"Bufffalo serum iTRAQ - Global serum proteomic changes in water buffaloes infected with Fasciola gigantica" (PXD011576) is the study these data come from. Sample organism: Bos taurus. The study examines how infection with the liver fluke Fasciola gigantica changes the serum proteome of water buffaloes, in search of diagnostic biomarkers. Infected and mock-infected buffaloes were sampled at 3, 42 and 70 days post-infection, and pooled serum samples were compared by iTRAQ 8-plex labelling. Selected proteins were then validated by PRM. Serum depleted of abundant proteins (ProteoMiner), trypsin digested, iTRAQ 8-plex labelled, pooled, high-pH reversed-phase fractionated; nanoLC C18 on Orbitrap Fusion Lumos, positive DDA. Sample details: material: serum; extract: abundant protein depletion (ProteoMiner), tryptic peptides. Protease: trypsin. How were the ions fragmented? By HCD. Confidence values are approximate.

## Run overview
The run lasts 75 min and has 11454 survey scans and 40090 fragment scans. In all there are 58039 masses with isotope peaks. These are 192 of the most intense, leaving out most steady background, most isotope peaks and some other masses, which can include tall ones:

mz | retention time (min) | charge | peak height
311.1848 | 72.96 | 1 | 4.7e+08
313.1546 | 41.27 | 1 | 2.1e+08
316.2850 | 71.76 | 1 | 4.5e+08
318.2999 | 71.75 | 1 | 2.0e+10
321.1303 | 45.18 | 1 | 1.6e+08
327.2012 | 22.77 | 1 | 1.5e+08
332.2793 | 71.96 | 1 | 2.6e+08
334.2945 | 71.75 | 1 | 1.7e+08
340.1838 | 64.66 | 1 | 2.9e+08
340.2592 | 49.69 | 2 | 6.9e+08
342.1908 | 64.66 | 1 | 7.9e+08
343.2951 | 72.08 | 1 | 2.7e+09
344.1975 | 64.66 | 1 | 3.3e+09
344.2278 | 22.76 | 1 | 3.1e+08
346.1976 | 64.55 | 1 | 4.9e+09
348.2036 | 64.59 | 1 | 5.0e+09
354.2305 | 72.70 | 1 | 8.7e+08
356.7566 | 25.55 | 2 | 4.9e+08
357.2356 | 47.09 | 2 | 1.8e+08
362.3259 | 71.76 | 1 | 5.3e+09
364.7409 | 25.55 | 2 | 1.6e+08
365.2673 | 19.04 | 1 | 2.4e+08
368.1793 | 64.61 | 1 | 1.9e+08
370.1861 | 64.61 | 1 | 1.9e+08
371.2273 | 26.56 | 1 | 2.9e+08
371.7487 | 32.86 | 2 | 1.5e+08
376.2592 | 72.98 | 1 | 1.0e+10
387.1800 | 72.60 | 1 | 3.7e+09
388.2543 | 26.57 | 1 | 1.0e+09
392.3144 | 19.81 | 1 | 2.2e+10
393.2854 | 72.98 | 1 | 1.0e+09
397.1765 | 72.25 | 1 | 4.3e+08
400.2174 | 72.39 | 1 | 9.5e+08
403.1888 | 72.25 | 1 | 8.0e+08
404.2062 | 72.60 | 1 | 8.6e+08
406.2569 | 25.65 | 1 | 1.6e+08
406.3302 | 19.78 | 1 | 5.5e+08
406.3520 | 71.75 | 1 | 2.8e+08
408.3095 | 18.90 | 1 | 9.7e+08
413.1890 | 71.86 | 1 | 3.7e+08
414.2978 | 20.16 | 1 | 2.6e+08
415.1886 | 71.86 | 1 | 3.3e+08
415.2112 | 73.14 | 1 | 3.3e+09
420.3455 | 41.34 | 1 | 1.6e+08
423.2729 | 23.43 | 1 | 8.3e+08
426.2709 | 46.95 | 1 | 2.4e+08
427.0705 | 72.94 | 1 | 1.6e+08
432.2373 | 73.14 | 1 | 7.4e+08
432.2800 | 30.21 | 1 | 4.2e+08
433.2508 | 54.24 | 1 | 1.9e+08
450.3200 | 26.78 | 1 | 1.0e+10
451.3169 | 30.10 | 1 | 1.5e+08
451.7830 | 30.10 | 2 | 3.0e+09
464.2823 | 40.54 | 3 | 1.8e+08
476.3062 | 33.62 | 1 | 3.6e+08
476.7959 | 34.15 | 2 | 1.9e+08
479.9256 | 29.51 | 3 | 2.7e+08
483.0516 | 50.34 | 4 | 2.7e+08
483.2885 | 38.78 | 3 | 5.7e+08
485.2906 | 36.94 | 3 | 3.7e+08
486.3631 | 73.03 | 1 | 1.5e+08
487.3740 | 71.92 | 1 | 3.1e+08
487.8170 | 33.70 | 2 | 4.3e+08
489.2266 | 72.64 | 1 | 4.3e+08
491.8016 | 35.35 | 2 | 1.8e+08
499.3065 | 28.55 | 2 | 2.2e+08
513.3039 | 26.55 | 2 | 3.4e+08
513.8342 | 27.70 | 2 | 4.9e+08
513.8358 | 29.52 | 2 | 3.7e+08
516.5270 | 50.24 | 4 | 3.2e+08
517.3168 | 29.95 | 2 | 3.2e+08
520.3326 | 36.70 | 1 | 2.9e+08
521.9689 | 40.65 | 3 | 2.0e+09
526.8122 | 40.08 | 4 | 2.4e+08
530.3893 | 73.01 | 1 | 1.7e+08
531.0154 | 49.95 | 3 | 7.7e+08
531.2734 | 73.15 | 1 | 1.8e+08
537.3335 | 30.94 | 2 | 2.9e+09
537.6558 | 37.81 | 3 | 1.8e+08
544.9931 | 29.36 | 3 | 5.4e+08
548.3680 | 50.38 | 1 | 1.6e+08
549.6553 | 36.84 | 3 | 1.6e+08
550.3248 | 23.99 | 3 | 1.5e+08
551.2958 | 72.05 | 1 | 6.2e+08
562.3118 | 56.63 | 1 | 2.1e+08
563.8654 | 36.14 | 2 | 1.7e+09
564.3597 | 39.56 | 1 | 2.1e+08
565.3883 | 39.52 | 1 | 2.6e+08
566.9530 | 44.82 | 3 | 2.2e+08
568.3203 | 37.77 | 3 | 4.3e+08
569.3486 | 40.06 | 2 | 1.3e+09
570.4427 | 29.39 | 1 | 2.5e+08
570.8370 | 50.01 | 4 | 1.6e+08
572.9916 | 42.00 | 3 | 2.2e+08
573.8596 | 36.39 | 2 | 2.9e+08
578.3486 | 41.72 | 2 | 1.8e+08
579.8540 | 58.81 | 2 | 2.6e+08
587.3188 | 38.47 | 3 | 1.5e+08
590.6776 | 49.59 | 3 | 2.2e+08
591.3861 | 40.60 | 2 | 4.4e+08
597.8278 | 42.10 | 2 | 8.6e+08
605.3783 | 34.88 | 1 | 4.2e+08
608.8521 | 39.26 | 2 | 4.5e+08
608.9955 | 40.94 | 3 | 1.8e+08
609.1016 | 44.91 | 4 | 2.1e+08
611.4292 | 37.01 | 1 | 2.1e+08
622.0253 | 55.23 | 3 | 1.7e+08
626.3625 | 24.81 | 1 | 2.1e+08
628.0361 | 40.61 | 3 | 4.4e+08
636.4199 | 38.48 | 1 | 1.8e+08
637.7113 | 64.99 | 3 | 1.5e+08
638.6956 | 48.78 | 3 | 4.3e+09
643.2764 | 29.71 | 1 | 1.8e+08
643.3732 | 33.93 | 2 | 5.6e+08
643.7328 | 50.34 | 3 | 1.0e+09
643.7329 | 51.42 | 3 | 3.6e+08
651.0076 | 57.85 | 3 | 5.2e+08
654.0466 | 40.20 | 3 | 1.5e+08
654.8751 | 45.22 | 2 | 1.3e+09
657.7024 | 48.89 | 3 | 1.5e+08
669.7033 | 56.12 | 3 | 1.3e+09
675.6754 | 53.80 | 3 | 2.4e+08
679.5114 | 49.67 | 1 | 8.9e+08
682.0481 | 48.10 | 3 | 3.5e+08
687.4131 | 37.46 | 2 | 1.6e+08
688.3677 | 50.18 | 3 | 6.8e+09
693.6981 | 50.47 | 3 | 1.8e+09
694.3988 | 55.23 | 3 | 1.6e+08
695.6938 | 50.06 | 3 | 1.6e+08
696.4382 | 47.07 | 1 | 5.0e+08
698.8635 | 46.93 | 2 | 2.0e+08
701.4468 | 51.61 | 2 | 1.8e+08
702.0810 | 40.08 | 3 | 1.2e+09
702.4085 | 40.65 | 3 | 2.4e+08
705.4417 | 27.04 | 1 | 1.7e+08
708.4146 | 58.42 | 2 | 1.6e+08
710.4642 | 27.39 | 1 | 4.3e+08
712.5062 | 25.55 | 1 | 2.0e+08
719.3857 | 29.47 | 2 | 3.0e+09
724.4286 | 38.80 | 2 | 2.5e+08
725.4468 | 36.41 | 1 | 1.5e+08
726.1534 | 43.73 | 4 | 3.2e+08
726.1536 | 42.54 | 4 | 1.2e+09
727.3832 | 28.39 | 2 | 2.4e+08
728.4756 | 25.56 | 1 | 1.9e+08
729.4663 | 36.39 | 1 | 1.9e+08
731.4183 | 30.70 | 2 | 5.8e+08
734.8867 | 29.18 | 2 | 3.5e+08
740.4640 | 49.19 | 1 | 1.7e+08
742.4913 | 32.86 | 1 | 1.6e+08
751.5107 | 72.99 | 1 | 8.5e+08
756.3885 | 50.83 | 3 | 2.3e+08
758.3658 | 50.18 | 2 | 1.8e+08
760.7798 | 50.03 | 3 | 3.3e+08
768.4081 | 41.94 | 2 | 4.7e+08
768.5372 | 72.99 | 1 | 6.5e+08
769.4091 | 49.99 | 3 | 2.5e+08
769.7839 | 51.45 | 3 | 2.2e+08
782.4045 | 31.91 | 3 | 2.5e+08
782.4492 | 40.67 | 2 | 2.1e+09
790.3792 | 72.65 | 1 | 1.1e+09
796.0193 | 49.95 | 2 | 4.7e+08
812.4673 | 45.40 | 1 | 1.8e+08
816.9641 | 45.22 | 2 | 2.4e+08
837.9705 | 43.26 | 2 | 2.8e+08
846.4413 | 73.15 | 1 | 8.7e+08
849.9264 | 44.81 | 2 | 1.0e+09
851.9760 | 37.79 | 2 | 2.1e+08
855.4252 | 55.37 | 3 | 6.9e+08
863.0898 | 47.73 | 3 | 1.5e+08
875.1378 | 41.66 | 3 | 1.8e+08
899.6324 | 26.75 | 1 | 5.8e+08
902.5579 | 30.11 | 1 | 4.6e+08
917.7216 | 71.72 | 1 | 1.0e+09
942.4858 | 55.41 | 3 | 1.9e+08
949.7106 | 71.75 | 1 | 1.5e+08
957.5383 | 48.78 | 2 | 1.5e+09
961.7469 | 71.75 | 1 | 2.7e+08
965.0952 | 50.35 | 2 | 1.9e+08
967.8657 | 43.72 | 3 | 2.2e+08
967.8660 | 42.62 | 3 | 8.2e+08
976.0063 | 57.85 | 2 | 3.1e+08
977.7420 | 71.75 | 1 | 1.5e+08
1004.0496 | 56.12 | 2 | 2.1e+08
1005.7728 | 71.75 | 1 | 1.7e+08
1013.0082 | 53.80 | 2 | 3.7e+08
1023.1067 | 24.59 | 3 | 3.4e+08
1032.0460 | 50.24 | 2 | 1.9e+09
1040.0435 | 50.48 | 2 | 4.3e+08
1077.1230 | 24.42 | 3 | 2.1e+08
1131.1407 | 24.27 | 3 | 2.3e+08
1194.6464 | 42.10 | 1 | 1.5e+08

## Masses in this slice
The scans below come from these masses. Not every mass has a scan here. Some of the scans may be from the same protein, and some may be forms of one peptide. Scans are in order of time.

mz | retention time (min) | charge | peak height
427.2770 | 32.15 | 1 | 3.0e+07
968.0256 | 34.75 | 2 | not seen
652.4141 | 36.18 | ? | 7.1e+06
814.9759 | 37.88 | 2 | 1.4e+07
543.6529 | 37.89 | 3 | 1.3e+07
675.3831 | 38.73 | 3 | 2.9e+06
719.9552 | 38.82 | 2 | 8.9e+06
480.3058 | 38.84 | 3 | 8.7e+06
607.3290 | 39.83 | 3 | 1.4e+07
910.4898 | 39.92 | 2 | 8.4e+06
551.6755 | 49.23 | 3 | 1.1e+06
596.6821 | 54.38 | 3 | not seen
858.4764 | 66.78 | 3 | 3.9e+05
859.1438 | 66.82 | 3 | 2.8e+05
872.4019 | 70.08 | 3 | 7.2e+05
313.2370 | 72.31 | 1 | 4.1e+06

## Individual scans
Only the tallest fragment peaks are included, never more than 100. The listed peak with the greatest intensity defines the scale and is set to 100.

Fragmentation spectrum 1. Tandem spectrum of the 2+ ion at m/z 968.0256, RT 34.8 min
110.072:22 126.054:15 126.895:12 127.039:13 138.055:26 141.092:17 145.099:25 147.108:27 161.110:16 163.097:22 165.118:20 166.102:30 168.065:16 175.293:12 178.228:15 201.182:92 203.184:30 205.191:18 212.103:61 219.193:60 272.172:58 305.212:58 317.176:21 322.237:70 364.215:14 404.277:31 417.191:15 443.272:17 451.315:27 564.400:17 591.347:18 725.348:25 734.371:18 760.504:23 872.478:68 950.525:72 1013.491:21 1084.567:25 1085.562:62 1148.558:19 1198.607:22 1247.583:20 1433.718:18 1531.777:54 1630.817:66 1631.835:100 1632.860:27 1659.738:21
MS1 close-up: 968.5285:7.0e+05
Interpretation: [+304.2054]-VFVSNPDGSPASK[+304.2054] plus a sodium ion in place of a proton (+21.982 Da), site not determined
Certainty: very weak
Protein: Complement C3 (LOC528040, E1B805, Bos taurus), if the peptide is right
Identified fragments: b_1 (404.277), y_1 (451.315), y_8 (1084.567), b_7 (1085.562), y_9 (1198.607), y_12 (1531.777)

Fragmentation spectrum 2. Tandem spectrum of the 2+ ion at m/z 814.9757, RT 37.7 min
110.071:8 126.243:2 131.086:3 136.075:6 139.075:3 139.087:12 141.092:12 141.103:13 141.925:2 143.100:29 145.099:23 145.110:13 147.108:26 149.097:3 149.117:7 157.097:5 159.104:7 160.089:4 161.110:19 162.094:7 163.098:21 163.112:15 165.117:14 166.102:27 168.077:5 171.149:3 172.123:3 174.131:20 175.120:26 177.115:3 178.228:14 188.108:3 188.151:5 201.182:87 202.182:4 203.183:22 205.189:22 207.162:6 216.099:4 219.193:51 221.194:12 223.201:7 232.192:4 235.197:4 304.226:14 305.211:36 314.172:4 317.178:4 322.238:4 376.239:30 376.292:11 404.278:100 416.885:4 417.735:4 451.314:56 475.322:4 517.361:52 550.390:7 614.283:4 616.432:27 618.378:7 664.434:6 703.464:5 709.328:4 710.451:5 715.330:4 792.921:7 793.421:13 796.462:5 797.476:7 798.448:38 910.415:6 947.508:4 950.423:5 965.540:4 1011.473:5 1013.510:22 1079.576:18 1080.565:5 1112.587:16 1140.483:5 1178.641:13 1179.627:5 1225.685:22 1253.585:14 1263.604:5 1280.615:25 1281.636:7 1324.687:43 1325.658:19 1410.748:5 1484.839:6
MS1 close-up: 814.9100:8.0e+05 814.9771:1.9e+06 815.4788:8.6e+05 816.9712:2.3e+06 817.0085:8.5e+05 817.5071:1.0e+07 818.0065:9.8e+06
Interpretation: [+304.2054]-VLVSC[+58.0055]TNVK[+304.2054]
Certainty: strong
Protein: Complement C3 (LOC528040, E1B805, Bos taurus)
Identified fragments: whole tag (305.211), a_1 (376.292), b_1 (404.278), y_1 (451.314), b_2 (517.361), y_2 (550.390), b_3 (616.432), y_3 (664.434), b_4 (703.464), b_6-H2O (947.508), b_6 (965.540), y_6 (1013.510), b_7 (1079.576), y_7 (1112.587), b_8 (1178.641), y_8 (1225.685)

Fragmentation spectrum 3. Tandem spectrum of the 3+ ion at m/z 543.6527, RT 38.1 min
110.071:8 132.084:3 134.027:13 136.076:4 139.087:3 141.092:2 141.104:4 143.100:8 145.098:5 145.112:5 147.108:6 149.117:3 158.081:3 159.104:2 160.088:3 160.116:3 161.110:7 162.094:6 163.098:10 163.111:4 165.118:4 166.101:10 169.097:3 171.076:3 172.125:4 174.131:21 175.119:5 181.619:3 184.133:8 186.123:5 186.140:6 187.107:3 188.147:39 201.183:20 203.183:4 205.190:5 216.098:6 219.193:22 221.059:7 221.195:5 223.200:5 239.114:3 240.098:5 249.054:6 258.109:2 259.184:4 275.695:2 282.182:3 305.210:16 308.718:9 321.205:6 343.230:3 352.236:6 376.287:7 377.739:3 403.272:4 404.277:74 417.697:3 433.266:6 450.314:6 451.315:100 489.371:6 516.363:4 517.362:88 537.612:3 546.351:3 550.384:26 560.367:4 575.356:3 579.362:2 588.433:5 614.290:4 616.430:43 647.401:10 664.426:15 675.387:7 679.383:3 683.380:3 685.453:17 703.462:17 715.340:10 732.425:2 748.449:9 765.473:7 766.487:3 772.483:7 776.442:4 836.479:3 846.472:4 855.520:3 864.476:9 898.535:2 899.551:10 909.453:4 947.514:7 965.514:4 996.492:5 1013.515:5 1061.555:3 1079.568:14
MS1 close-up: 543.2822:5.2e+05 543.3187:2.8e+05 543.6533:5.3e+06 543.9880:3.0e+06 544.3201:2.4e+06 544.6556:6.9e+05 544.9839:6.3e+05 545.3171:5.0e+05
Same neutral mass as scan 2, in a different charge state and at about the same time. Shared peaks include scan 2's b_2, b_3, b_4, b_7, y_1, y_2, y_3 and y_6.
Interpretation: [+304.2054]-VLVSC[+58.0055]TNVK[+304.2054]
Certainty: strong
Protein: Complement C3 (LOC528040, E1B805, Bos taurus)
Identified fragments: internal VS-H2O (169.097), internal VS (187.107), internal TN (216.098), internal SC[+58.0055]-CO (221.059), internal SC[+58.0055] (249.054), y_2++ (275.695), whole tag (305.210), a_1 (376.287), b_1 (404.277), y_1 (451.315), a_2 (489.371), b_2 (517.362), y_2 (550.384), a_3 (588.433), b_3 (616.430), y_3-NH3 (647.401), y_3 (664.426), b_4-H2O (685.453), b_4 (703.462), y_4-NH3 (748.449), y_4 (765.473), a_5 (836.479), b_5-H2O (846.472), b_5 (864.476), y_5-NH3 (909.453), b_6-H2O (947.514), y_6-NH3 (996.492), y_6 (1013.515), b_7-H2O (1061.555), b_7 (1079.568)

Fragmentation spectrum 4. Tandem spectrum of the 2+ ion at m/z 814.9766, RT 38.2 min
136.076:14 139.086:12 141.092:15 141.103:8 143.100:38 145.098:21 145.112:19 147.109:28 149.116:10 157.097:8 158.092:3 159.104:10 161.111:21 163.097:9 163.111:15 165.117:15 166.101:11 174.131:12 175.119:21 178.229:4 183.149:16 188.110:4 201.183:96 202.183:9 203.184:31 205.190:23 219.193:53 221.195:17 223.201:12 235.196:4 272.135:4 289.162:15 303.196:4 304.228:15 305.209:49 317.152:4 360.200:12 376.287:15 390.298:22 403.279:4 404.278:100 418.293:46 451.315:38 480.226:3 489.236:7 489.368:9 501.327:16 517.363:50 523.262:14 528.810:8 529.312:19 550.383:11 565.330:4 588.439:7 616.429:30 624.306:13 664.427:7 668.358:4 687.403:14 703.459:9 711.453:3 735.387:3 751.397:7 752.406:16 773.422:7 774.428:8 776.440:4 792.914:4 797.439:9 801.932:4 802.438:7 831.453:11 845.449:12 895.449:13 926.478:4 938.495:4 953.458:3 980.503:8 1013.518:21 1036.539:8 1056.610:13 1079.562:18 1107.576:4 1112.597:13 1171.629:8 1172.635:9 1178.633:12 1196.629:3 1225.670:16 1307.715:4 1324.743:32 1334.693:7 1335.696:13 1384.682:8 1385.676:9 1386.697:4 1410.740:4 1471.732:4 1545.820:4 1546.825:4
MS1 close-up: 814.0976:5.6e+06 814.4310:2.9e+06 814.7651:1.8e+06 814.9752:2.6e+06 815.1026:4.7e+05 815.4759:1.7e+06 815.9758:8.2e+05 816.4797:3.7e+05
Same precursor as scan 2 and at about the same time. Shared peaks include that scan's b_4, b_7, b_8, y_1, y_2, y_3, y_6 and y_8.
Interpretation: [+304.2054]-VLVSC[+58.0055]TNVK[+304.2054]
Certainty: strong
Protein: Complement C3 (LOC528040, E1B805, Bos taurus)
Identified fragments: whole tag (305.209), a_1 (376.287), b_1 (404.278), y_1 (451.315), a_2 (489.368), b_2 (517.363), y_2 (550.383), a_3 (588.439), b_3 (616.429), y_3 (664.427), b_4 (703.459), y_5 (926.478), y_6 (1013.518), b_7 (1079.562), b_8 (1178.633), y_8 (1225.670)

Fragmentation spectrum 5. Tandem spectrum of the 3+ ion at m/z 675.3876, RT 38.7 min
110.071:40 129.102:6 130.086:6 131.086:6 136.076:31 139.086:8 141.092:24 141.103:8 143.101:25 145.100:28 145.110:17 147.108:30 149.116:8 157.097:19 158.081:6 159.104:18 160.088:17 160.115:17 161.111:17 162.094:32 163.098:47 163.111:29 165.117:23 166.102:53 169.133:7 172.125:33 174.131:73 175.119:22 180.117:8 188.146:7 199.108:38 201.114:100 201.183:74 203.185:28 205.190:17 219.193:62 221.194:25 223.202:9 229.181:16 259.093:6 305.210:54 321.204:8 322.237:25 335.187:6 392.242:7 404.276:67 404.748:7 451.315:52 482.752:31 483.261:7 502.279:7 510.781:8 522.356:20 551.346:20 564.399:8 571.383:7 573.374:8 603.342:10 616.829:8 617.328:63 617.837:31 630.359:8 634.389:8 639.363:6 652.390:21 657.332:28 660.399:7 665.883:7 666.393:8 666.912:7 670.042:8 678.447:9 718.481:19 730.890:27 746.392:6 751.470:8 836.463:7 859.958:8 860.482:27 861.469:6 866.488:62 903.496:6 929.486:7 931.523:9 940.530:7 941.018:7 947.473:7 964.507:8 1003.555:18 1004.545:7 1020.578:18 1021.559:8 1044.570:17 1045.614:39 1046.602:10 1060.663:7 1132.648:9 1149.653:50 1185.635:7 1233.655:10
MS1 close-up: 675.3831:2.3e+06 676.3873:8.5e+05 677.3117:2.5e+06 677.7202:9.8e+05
Interpretation: [+304.2054]-SSDRVDTPALNLK[+304.2054]
Certainty: strong
Protein: Collagen alpha-3(VI) chain (COL6A3, E1BB91, Bos taurus)
Identified fragments: b_1 (392.242), y_1 (451.315), b_6++ (482.752), y_2 (564.399), b_9++ (617.328), y_3 (678.447), b_11++ (730.890), b_6-NH3 (947.473), b_6 (964.507), y_7 (1060.663), b_9 (1233.655)

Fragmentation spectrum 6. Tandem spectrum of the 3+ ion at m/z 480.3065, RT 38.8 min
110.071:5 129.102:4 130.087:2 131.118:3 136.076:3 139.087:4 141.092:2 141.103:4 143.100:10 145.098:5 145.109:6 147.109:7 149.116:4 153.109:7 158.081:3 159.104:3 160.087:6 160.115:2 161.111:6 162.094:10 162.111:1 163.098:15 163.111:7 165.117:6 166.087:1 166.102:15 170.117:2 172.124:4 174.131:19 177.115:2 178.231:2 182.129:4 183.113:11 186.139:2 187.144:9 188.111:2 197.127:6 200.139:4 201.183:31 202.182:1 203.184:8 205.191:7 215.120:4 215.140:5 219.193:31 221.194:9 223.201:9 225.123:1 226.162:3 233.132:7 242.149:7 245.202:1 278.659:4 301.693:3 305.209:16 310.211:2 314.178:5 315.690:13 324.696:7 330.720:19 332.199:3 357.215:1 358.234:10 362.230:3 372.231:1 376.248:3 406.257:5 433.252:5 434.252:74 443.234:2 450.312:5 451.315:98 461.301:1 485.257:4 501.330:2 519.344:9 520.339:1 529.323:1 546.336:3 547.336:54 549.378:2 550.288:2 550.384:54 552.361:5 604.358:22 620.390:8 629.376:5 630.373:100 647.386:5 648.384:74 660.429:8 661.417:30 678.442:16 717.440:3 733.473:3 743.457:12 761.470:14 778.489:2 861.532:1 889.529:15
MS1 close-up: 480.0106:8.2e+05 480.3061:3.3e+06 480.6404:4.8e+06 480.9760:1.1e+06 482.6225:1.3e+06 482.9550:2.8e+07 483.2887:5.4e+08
Interpretation: [+304.2054]-ELTIQVK[+304.2054]
Certainty: very strong
Protein: Complement C3 (LOC528040, E1B805, Bos taurus)
Identified fragments: internal LT-CO (187.144), internal LT-H2O (197.127), internal LT (215.140), y_1++ (226.162), internal IQ (242.149), whole tag (305.209), a_1 (406.257), b_1 (434.252), y_1 (451.315), a_2 (519.344), b_2-H2O (529.323), b_2 (547.336), y_2 (550.384), a_3 (620.390), b_3-H2O (630.373), b_3 (648.384), y_3-H2O (660.429), y_3-NH3 (661.417), y_3 (678.442), a_4 (733.473), b_4-H2O (743.457), b_4 (761.470), a_5 (861.532), b_5 (889.529)

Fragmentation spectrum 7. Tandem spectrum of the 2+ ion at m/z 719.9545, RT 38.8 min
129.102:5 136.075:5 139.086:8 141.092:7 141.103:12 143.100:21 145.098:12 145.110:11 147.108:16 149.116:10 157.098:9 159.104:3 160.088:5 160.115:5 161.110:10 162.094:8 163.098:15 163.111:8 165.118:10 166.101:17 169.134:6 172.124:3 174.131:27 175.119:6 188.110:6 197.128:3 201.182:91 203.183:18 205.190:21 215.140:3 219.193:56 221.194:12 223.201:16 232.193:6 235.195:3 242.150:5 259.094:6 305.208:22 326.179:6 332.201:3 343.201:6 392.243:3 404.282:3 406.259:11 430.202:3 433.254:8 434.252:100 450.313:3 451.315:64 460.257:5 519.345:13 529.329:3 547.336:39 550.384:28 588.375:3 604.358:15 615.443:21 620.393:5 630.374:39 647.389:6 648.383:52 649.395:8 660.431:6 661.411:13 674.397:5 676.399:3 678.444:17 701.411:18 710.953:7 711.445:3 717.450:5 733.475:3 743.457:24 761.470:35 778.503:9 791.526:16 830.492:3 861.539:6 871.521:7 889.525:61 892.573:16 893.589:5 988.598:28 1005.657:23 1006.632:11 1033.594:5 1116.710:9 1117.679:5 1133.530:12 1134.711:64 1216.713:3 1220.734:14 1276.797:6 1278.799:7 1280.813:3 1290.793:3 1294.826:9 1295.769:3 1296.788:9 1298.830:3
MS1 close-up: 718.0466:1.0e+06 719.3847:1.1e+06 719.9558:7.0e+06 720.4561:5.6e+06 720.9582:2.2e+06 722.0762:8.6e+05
The same neutral mass as scan 6, in a different charge state and at about the same time. Recurring here: scan 6's b_1, b_2, b_3, b_4, b_5, y_1, y_2 and y_3.
Interpretation: [+304.2054]-ELTIQVK[+304.2054]
Certainty: very strong
Protein: Complement C3 (LOC528040, E1B805, Bos taurus)
Identified fragments: internal LT-H2O (197.128), internal LT (215.140), internal IQ (242.150), a_1 (406.259), b_1 (434.252), y_1 (451.315), a_2 (519.345), b_2-H2O (529.329), b_2 (547.336), y_2 (550.384), a_3 (620.393), b_3-H2O (630.374), b_3 (648.383), y_3-H2O (660.431), y_3-NH3 (661.411), y_3 (678.444), p-H2O++ (710.953), p-NH3++ (711.445), a_4 (733.475), b_4-H2O (743.457), b_4 (761.470), y_4 (791.526), b_5-H2O (871.521), b_5 (889.525), y_5 (892.573), b_6 (988.598), y_6 (1005.657)

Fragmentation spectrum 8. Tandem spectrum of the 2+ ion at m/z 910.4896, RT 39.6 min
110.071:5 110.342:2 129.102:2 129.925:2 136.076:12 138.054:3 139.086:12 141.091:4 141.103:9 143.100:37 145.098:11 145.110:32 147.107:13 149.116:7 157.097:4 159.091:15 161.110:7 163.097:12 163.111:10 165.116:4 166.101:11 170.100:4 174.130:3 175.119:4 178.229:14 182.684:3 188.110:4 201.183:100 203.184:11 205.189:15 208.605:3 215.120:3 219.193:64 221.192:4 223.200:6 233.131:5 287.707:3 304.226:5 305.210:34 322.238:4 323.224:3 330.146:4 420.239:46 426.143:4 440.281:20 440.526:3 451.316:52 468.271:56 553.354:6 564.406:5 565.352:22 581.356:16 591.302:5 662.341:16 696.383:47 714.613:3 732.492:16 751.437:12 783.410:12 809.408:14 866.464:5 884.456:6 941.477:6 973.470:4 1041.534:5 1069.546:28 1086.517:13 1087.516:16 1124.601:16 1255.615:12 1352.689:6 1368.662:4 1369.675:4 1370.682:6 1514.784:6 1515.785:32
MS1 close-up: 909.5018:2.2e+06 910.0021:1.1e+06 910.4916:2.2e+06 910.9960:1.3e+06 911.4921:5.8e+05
Interpretation: [+304.2054]-YLDSTGQWNK[+304.2054]
Certainty: very strong
Protein: Complement C3 (LOC528040, E1B805, Bos taurus)
Identified fragments: immonium Y (136.076), immonium W (159.091), whole tag (305.210), a_1 (440.281), y_1 (451.316), b_1 (468.271), a_2 (553.354), y_2 (565.352), b_2 (581.356), b_3 (696.383), y_3 (751.437), b_4 (783.410), b_5-H2O (866.464), b_5 (884.456), b_6 (941.477), b_7 (1069.546), y_7 (1124.601), b_8 (1255.615), y_9 (1352.689), b_9 (1369.675), b_9 13C (1370.682)

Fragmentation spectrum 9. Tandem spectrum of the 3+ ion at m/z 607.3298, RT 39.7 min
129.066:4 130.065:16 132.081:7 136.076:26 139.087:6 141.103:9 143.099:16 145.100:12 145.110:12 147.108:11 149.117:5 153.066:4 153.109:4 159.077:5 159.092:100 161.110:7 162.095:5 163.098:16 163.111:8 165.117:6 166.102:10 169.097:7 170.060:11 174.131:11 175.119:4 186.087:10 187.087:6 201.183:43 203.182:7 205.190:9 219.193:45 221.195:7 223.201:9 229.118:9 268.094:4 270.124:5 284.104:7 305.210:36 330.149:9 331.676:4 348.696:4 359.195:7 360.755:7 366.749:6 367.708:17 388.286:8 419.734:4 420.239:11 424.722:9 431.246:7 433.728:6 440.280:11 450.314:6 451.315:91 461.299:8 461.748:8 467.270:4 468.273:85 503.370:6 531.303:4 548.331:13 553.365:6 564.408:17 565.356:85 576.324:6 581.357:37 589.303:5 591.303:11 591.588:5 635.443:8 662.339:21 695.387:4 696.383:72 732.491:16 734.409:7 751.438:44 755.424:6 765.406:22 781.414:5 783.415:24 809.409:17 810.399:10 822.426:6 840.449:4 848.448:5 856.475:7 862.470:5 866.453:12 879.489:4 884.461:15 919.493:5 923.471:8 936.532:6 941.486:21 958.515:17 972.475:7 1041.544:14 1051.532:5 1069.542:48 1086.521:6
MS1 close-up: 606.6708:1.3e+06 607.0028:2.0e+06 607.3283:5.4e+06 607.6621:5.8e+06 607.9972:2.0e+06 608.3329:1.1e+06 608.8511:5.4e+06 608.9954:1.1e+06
The same neutral mass as scan 8, in a different charge state and at about the same time. Shared peaks include that scan's b_3, b_4, b_5, b_6, b_7, y_1, y_2 and y_3.
Interpretation: [+304.2054]-YLDSTGQWNK[+304.2054]
Certainty: very strong
Protein: Complement C3 (LOC528040, E1B805, Bos taurus)
Identified fragments: immonium Y (136.076), internal TG (159.077), immonium W (159.092), internal GQ (186.087), internal LD (229.118), whole tag (305.210), y_3-NH3++ (367.708), a_1 (440.280), y_1 (451.315), b_1 (468.273), y_2-NH3 (548.331), a_2 (553.365), y_2 (565.356), b_2 (581.357), b_3 (696.383), y_3-NH3 (734.409), y_3 (751.438), a_4 (755.424), b_4-H2O (765.406), b_4 (783.415), y_4-NH3 (862.470), b_5-H2O (866.453), y_4 (879.489), b_5 (884.461), y_5-NH3 (919.493), b_6-H2O (923.471), b_6 (941.486), a_7 (1041.544), b_7-H2O (1051.532), b_7 (1069.542)

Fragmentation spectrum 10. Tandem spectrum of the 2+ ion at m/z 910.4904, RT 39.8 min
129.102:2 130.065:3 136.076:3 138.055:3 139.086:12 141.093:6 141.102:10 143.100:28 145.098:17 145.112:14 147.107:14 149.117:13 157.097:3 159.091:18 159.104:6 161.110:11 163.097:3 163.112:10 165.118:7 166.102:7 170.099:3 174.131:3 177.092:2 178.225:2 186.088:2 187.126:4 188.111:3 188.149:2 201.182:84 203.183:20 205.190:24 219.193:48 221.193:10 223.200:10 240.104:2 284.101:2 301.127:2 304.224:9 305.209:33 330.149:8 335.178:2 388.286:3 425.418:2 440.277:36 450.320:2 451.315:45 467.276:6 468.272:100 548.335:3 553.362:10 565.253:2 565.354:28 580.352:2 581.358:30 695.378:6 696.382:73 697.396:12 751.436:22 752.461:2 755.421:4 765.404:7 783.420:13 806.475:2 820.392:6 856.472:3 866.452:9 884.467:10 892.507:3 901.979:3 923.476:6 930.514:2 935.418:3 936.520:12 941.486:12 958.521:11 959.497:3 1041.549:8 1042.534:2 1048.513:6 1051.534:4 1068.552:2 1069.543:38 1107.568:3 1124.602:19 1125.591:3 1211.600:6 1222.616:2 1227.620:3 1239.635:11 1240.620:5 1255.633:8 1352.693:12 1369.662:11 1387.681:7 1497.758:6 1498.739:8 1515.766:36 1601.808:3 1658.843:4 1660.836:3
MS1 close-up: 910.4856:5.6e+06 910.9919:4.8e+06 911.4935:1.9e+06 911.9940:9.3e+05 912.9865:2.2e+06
The same neutral mass as scan 9, at another charge and at about the same time. The peaks in common include that scan's b_3, b_4, b_5, b_6, b_7, y_1, y_2 and y_3.
Interpretation: [+304.2054]-YLDSTGQWNK[+304.2054]
Certainty: very strong
Protein: Complement C3 (LOC528040, E1B805, Bos taurus)
Identified fragments: immonium Y (136.076), immonium W (159.091), internal GQ (186.088), internal WN (301.127), whole tag (305.209), a_1 (440.277), y_1 (451.315), b_1 (468.272), y_2-NH3 (548.335), a_2 (553.362), y_2 (565.354), b_2 (581.358), b_3 (696.382), y_3 (751.436), a_4 (755.421), b_4-H2O (765.404), b_4 (783.420), a_5 (856.472), b_5-H2O (866.452), b_5 (884.467), p-NH3++ (901.979), b_6-H2O (923.476), y_5 (936.520), b_6 (941.486), a_7 (1041.549), b_7-H2O (1051.534), b_7 (1069.543), y_7-NH3 (1107.568), y_7 (1124.602), y_8-NH3 (1222.616), a_8 (1227.620), y_8 (1239.635), b_8 (1255.633), y_9 (1352.693), b_9 (1369.662)

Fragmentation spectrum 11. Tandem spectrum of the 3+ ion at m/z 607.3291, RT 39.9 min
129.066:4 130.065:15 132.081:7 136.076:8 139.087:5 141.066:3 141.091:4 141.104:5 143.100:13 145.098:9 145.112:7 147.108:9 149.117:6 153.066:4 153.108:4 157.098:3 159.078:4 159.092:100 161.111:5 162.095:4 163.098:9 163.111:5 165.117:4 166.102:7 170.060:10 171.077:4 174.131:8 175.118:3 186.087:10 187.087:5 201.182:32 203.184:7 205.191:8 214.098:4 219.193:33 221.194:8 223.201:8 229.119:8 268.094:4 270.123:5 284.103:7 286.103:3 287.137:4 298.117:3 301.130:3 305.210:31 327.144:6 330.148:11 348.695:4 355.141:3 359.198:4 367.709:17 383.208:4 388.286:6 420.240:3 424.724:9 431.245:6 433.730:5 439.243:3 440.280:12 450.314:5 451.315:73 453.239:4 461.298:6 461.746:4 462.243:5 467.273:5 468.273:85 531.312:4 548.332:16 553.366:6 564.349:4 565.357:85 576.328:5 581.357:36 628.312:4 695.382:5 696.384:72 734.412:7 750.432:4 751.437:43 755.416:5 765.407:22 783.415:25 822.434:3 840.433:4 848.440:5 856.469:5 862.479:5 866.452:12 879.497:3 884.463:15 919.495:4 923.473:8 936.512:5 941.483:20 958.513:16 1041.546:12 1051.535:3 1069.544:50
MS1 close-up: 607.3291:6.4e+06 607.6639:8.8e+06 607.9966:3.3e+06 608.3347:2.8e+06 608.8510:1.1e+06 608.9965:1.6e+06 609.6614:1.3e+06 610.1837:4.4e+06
Same neutral mass as scan 10, at another charge and at about the same time. Shared peaks include that scan's b_4, b_5, b_6, b_7, y_1, y_2, y_3 and y_5.
Interpretation: [+304.2054]-YLDSTGQWNK[+304.2054]
Certainty: very strong
Protein: Complement C3 (LOC528040, E1B805, Bos taurus)
Identified fragments: immonium Y (136.076), immonium W (159.092), internal GQ (186.087), internal LD (229.119), internal WN (301.130), whole tag (305.210), y_3-NH3++ (367.709), a_1 (440.280), y_1 (451.315), b_1 (468.273), y_2-NH3 (548.332), a_2 (553.366), y_2 (565.357), b_2 (581.357), b_3 (696.384), y_3-NH3 (734.412), y_3 (751.437), a_4 (755.416), b_4-H2O (765.407), b_4 (783.415), a_5 (856.469), b_5-H2O (866.452), y_4 (879.497), b_5 (884.463), y_5-NH3 (919.495), b_6-H2O (923.473), y_5 (936.512), b_6 (941.483), a_7 (1041.546), b_7-H2O (1051.535), b_7 (1069.544)

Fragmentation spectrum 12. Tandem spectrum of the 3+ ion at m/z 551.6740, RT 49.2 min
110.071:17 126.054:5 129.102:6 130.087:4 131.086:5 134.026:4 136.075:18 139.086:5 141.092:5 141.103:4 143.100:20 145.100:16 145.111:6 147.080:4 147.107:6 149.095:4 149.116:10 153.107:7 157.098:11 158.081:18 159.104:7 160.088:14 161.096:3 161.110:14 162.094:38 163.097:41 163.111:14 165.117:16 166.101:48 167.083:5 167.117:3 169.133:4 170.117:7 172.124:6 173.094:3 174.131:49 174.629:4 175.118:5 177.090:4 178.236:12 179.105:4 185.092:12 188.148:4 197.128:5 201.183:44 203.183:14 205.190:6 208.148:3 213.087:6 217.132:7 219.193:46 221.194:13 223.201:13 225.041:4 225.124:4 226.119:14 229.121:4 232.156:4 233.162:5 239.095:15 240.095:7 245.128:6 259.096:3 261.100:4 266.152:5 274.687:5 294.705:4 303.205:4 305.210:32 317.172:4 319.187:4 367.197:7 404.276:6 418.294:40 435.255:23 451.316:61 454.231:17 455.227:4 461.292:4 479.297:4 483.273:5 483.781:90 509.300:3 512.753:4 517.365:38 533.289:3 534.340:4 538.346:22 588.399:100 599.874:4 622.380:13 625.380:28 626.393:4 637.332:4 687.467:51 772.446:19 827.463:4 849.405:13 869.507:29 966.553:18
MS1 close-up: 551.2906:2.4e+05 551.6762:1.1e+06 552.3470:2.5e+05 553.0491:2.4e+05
Interpretation: [+304.2054]-IVAVPPFSSK[+304.2054]
Certainty: very strong
Protein: Complement C3 (LOC528040, E1B805, Bos taurus)
Identified fragments: whole tag (305.210), b_1 (418.294), y_5++ (435.255), y_1 (451.316), y_6++ (483.781), b_2 (517.365), y_2 (538.346), b_3 (588.399), y_3 (625.380), b_4 (687.467), y_4 (772.446), y_5 (869.507), y_6 (966.553)

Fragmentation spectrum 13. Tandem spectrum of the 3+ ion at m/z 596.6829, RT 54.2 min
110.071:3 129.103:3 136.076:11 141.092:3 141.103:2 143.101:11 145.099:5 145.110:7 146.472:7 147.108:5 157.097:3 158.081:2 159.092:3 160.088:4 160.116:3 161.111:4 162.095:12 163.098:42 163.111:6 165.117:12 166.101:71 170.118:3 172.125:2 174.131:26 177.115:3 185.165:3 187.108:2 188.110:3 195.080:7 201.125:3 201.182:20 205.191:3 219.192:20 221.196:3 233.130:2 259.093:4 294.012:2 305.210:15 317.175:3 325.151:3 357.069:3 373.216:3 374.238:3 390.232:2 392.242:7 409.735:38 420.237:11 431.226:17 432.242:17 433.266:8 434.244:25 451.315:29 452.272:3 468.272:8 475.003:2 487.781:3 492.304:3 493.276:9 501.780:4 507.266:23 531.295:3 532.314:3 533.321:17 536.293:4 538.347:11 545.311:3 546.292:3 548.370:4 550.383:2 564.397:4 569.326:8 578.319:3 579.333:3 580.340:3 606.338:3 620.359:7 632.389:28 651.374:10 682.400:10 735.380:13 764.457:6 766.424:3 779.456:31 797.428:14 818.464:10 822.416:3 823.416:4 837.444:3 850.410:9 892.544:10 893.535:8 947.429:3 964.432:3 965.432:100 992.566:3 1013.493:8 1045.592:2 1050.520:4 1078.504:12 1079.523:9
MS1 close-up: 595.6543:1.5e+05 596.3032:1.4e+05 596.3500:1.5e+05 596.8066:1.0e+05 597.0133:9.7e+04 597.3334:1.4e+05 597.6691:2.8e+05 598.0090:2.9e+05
Interpretation: [+304.2054]-DIVFLVDGSSK[+304.2054]
Certainty: very strong
Protein: Collagen alpha-3(VI) chain (COL6A3, E1BB91, Bos taurus)
Identified fragments: whole tag (305.210), a_1 (392.242), b_1 (420.237), y_1 (451.315), b_2 (533.321), y_2 (538.347), b_3 (632.389), y_4 (682.400), b_4 (779.456), y_5 (797.428), b_5 (892.544)

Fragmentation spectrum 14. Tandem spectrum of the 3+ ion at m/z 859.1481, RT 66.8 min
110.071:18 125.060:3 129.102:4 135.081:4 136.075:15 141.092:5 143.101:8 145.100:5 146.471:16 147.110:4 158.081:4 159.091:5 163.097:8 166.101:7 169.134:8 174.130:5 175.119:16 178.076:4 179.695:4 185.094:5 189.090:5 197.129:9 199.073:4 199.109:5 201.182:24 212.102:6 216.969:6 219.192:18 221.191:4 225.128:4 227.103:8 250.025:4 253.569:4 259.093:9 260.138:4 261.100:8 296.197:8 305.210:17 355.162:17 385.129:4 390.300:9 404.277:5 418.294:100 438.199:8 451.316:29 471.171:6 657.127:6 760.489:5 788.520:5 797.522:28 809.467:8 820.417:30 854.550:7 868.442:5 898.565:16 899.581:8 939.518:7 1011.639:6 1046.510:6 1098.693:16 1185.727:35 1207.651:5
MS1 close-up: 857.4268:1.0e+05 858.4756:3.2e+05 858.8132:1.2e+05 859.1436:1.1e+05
Interpretation: [+304.2054]-IPSGC[+58.0055]PEQTLSSLTPVVILTR picked at isotope +2
Certainty: strong
Protein: Complement C3 (LOC528040, E1B805, Bos taurus)
Identified fragments: y_1 (175.119), internal PVV (296.197), whole tag (305.210), internal PEQ (355.162), a_1 (390.300), b_1 (418.294), y_7 (797.522), b_5 (820.417), y_8 (898.565), y_9 (1011.639), b_7 (1046.510), y_10 (1098.693), y_11 (1185.727)

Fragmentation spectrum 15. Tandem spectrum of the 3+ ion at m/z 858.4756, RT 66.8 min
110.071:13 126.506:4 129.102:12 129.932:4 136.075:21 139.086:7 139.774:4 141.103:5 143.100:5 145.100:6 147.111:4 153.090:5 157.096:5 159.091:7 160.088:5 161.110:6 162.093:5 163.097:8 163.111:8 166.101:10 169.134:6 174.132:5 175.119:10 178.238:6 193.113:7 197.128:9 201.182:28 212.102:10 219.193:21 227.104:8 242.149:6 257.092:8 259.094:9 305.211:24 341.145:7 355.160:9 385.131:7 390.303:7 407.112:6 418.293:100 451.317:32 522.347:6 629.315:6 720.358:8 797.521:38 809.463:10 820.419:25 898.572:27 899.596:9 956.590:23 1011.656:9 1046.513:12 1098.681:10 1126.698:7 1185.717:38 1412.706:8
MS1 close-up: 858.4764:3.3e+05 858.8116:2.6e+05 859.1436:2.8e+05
Interpretation: [+304.2054]-IPSGC[+58.0055]PEQTLSSLTPVVILTR
Certainty: strong
Protein: Complement C3 (LOC528040, E1B805, Bos taurus)
Identified fragments: y_1 (175.119), whole tag (305.211), internal PEQ (355.160), a_1 (390.303), b_1 (418.293), y_7 (797.521), b_5 (820.419), y_8 (898.572), y_9 (1011.656), b_7 (1046.513), y_10 (1098.681), y_11 (1185.717)

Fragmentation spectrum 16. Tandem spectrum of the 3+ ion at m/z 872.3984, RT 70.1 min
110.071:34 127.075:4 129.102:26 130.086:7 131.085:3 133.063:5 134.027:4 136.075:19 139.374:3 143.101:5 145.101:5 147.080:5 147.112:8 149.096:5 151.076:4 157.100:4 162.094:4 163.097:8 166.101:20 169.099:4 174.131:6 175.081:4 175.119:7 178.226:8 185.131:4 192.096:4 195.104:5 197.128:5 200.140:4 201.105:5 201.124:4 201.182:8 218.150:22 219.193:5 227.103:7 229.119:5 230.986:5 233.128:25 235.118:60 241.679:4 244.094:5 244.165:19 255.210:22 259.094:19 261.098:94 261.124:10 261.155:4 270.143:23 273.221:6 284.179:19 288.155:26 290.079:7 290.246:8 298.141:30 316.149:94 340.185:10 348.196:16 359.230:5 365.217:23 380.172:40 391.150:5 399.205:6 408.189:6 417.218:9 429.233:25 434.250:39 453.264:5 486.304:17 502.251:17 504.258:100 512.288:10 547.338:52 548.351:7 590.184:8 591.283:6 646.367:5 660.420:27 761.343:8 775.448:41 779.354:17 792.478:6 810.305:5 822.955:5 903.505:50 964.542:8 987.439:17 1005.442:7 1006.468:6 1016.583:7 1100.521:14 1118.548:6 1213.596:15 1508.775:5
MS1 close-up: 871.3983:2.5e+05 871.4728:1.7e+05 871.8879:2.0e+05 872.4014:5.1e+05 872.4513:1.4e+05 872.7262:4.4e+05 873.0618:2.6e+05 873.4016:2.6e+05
Interpretation: [+304.2054]-ELLDQLAGFSDYMHTHGC[+58.0055]ES
Certainty: weak
Protein: Complement C3 (LOC528040, E1B805, Bos taurus), if the peptide is right
Identified fragments: immonium H (110.071), immonium Y (136.075), b_1 (434.250), b_2 (547.338), y_5 (590.184), b_3 (660.420), b_4 (775.448), b_5 (903.505), b_6 (1016.583)

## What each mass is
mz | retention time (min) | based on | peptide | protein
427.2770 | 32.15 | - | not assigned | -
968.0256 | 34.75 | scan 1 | [+304.2054]-VFVSNPDGSPASK[+304.2054] with a sodium ion in place of a proton (+21.982 Da) (unlocalised) (only a guess) | Complement C3 (E1B805), if the peptide is right
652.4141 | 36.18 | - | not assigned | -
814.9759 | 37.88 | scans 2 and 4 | [+304.2054]-VLVSC[+58.0055]TNVK[+304.2054] | Complement C3 (E1B805)
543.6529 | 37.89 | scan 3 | [+304.2054]-VLVSC[+58.0055]TNVK[+304.2054] | Complement C3 (E1B805)
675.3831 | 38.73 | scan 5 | [+304.2054]-SSDRVDTPALNLK[+304.2054] | COL6A3
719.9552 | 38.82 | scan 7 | [+304.2054]-ELTIQVK[+304.2054] | Complement C3 (E1B805)
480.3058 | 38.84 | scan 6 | [+304.2054]-ELTIQVK[+304.2054] | Complement C3 (E1B805)
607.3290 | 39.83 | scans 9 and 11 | [+304.2054]-YLDSTGQWNK[+304.2054] | Complement C3 (E1B805)
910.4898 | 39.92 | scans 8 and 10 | [+304.2054]-YLDSTGQWNK[+304.2054] | Complement C3 (E1B805)
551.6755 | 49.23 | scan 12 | [+304.2054]-IVAVPPFSSK[+304.2054] | Complement C3 (E1B805)
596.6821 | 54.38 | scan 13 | [+304.2054]-DIVFLVDGSSK[+304.2054] | COL6A3
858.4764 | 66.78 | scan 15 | [+304.2054]-IPSGC[+58.0055]PEQTLSSLTPVVILTR | Complement C3 (E1B805)
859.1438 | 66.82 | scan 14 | [+304.2054]-IPSGC[+58.0055]PEQTLSSLTPVVILTR picked at isotope +2 | Complement C3 (E1B805)
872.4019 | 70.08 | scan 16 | [+304.2054]-ELLDQLAGFSDYMHTHGC[+58.0055]ES (only a guess) | Complement C3 (E1B805), if the peptide is right
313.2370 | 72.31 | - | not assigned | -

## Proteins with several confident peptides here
- Scans 2, 3, 4, 6, 7, 8, 9, 10, 11, 12, 14 and 15: 5 peptides of Complement C3 (LOC528040, E1B805, Bos taurus). These scans cover residues 389-397, 418-424, 887-896 and 1001-1031 of its 1662 residues. Scans 1 and 16 may belong here too.
- Scans 5 and 13: 2 peptides of Collagen alpha-3(VI) chain (COL6A3, E1BB91, Bos taurus). These scans cover residues 444-454 and 951-963 of its 3132 residues.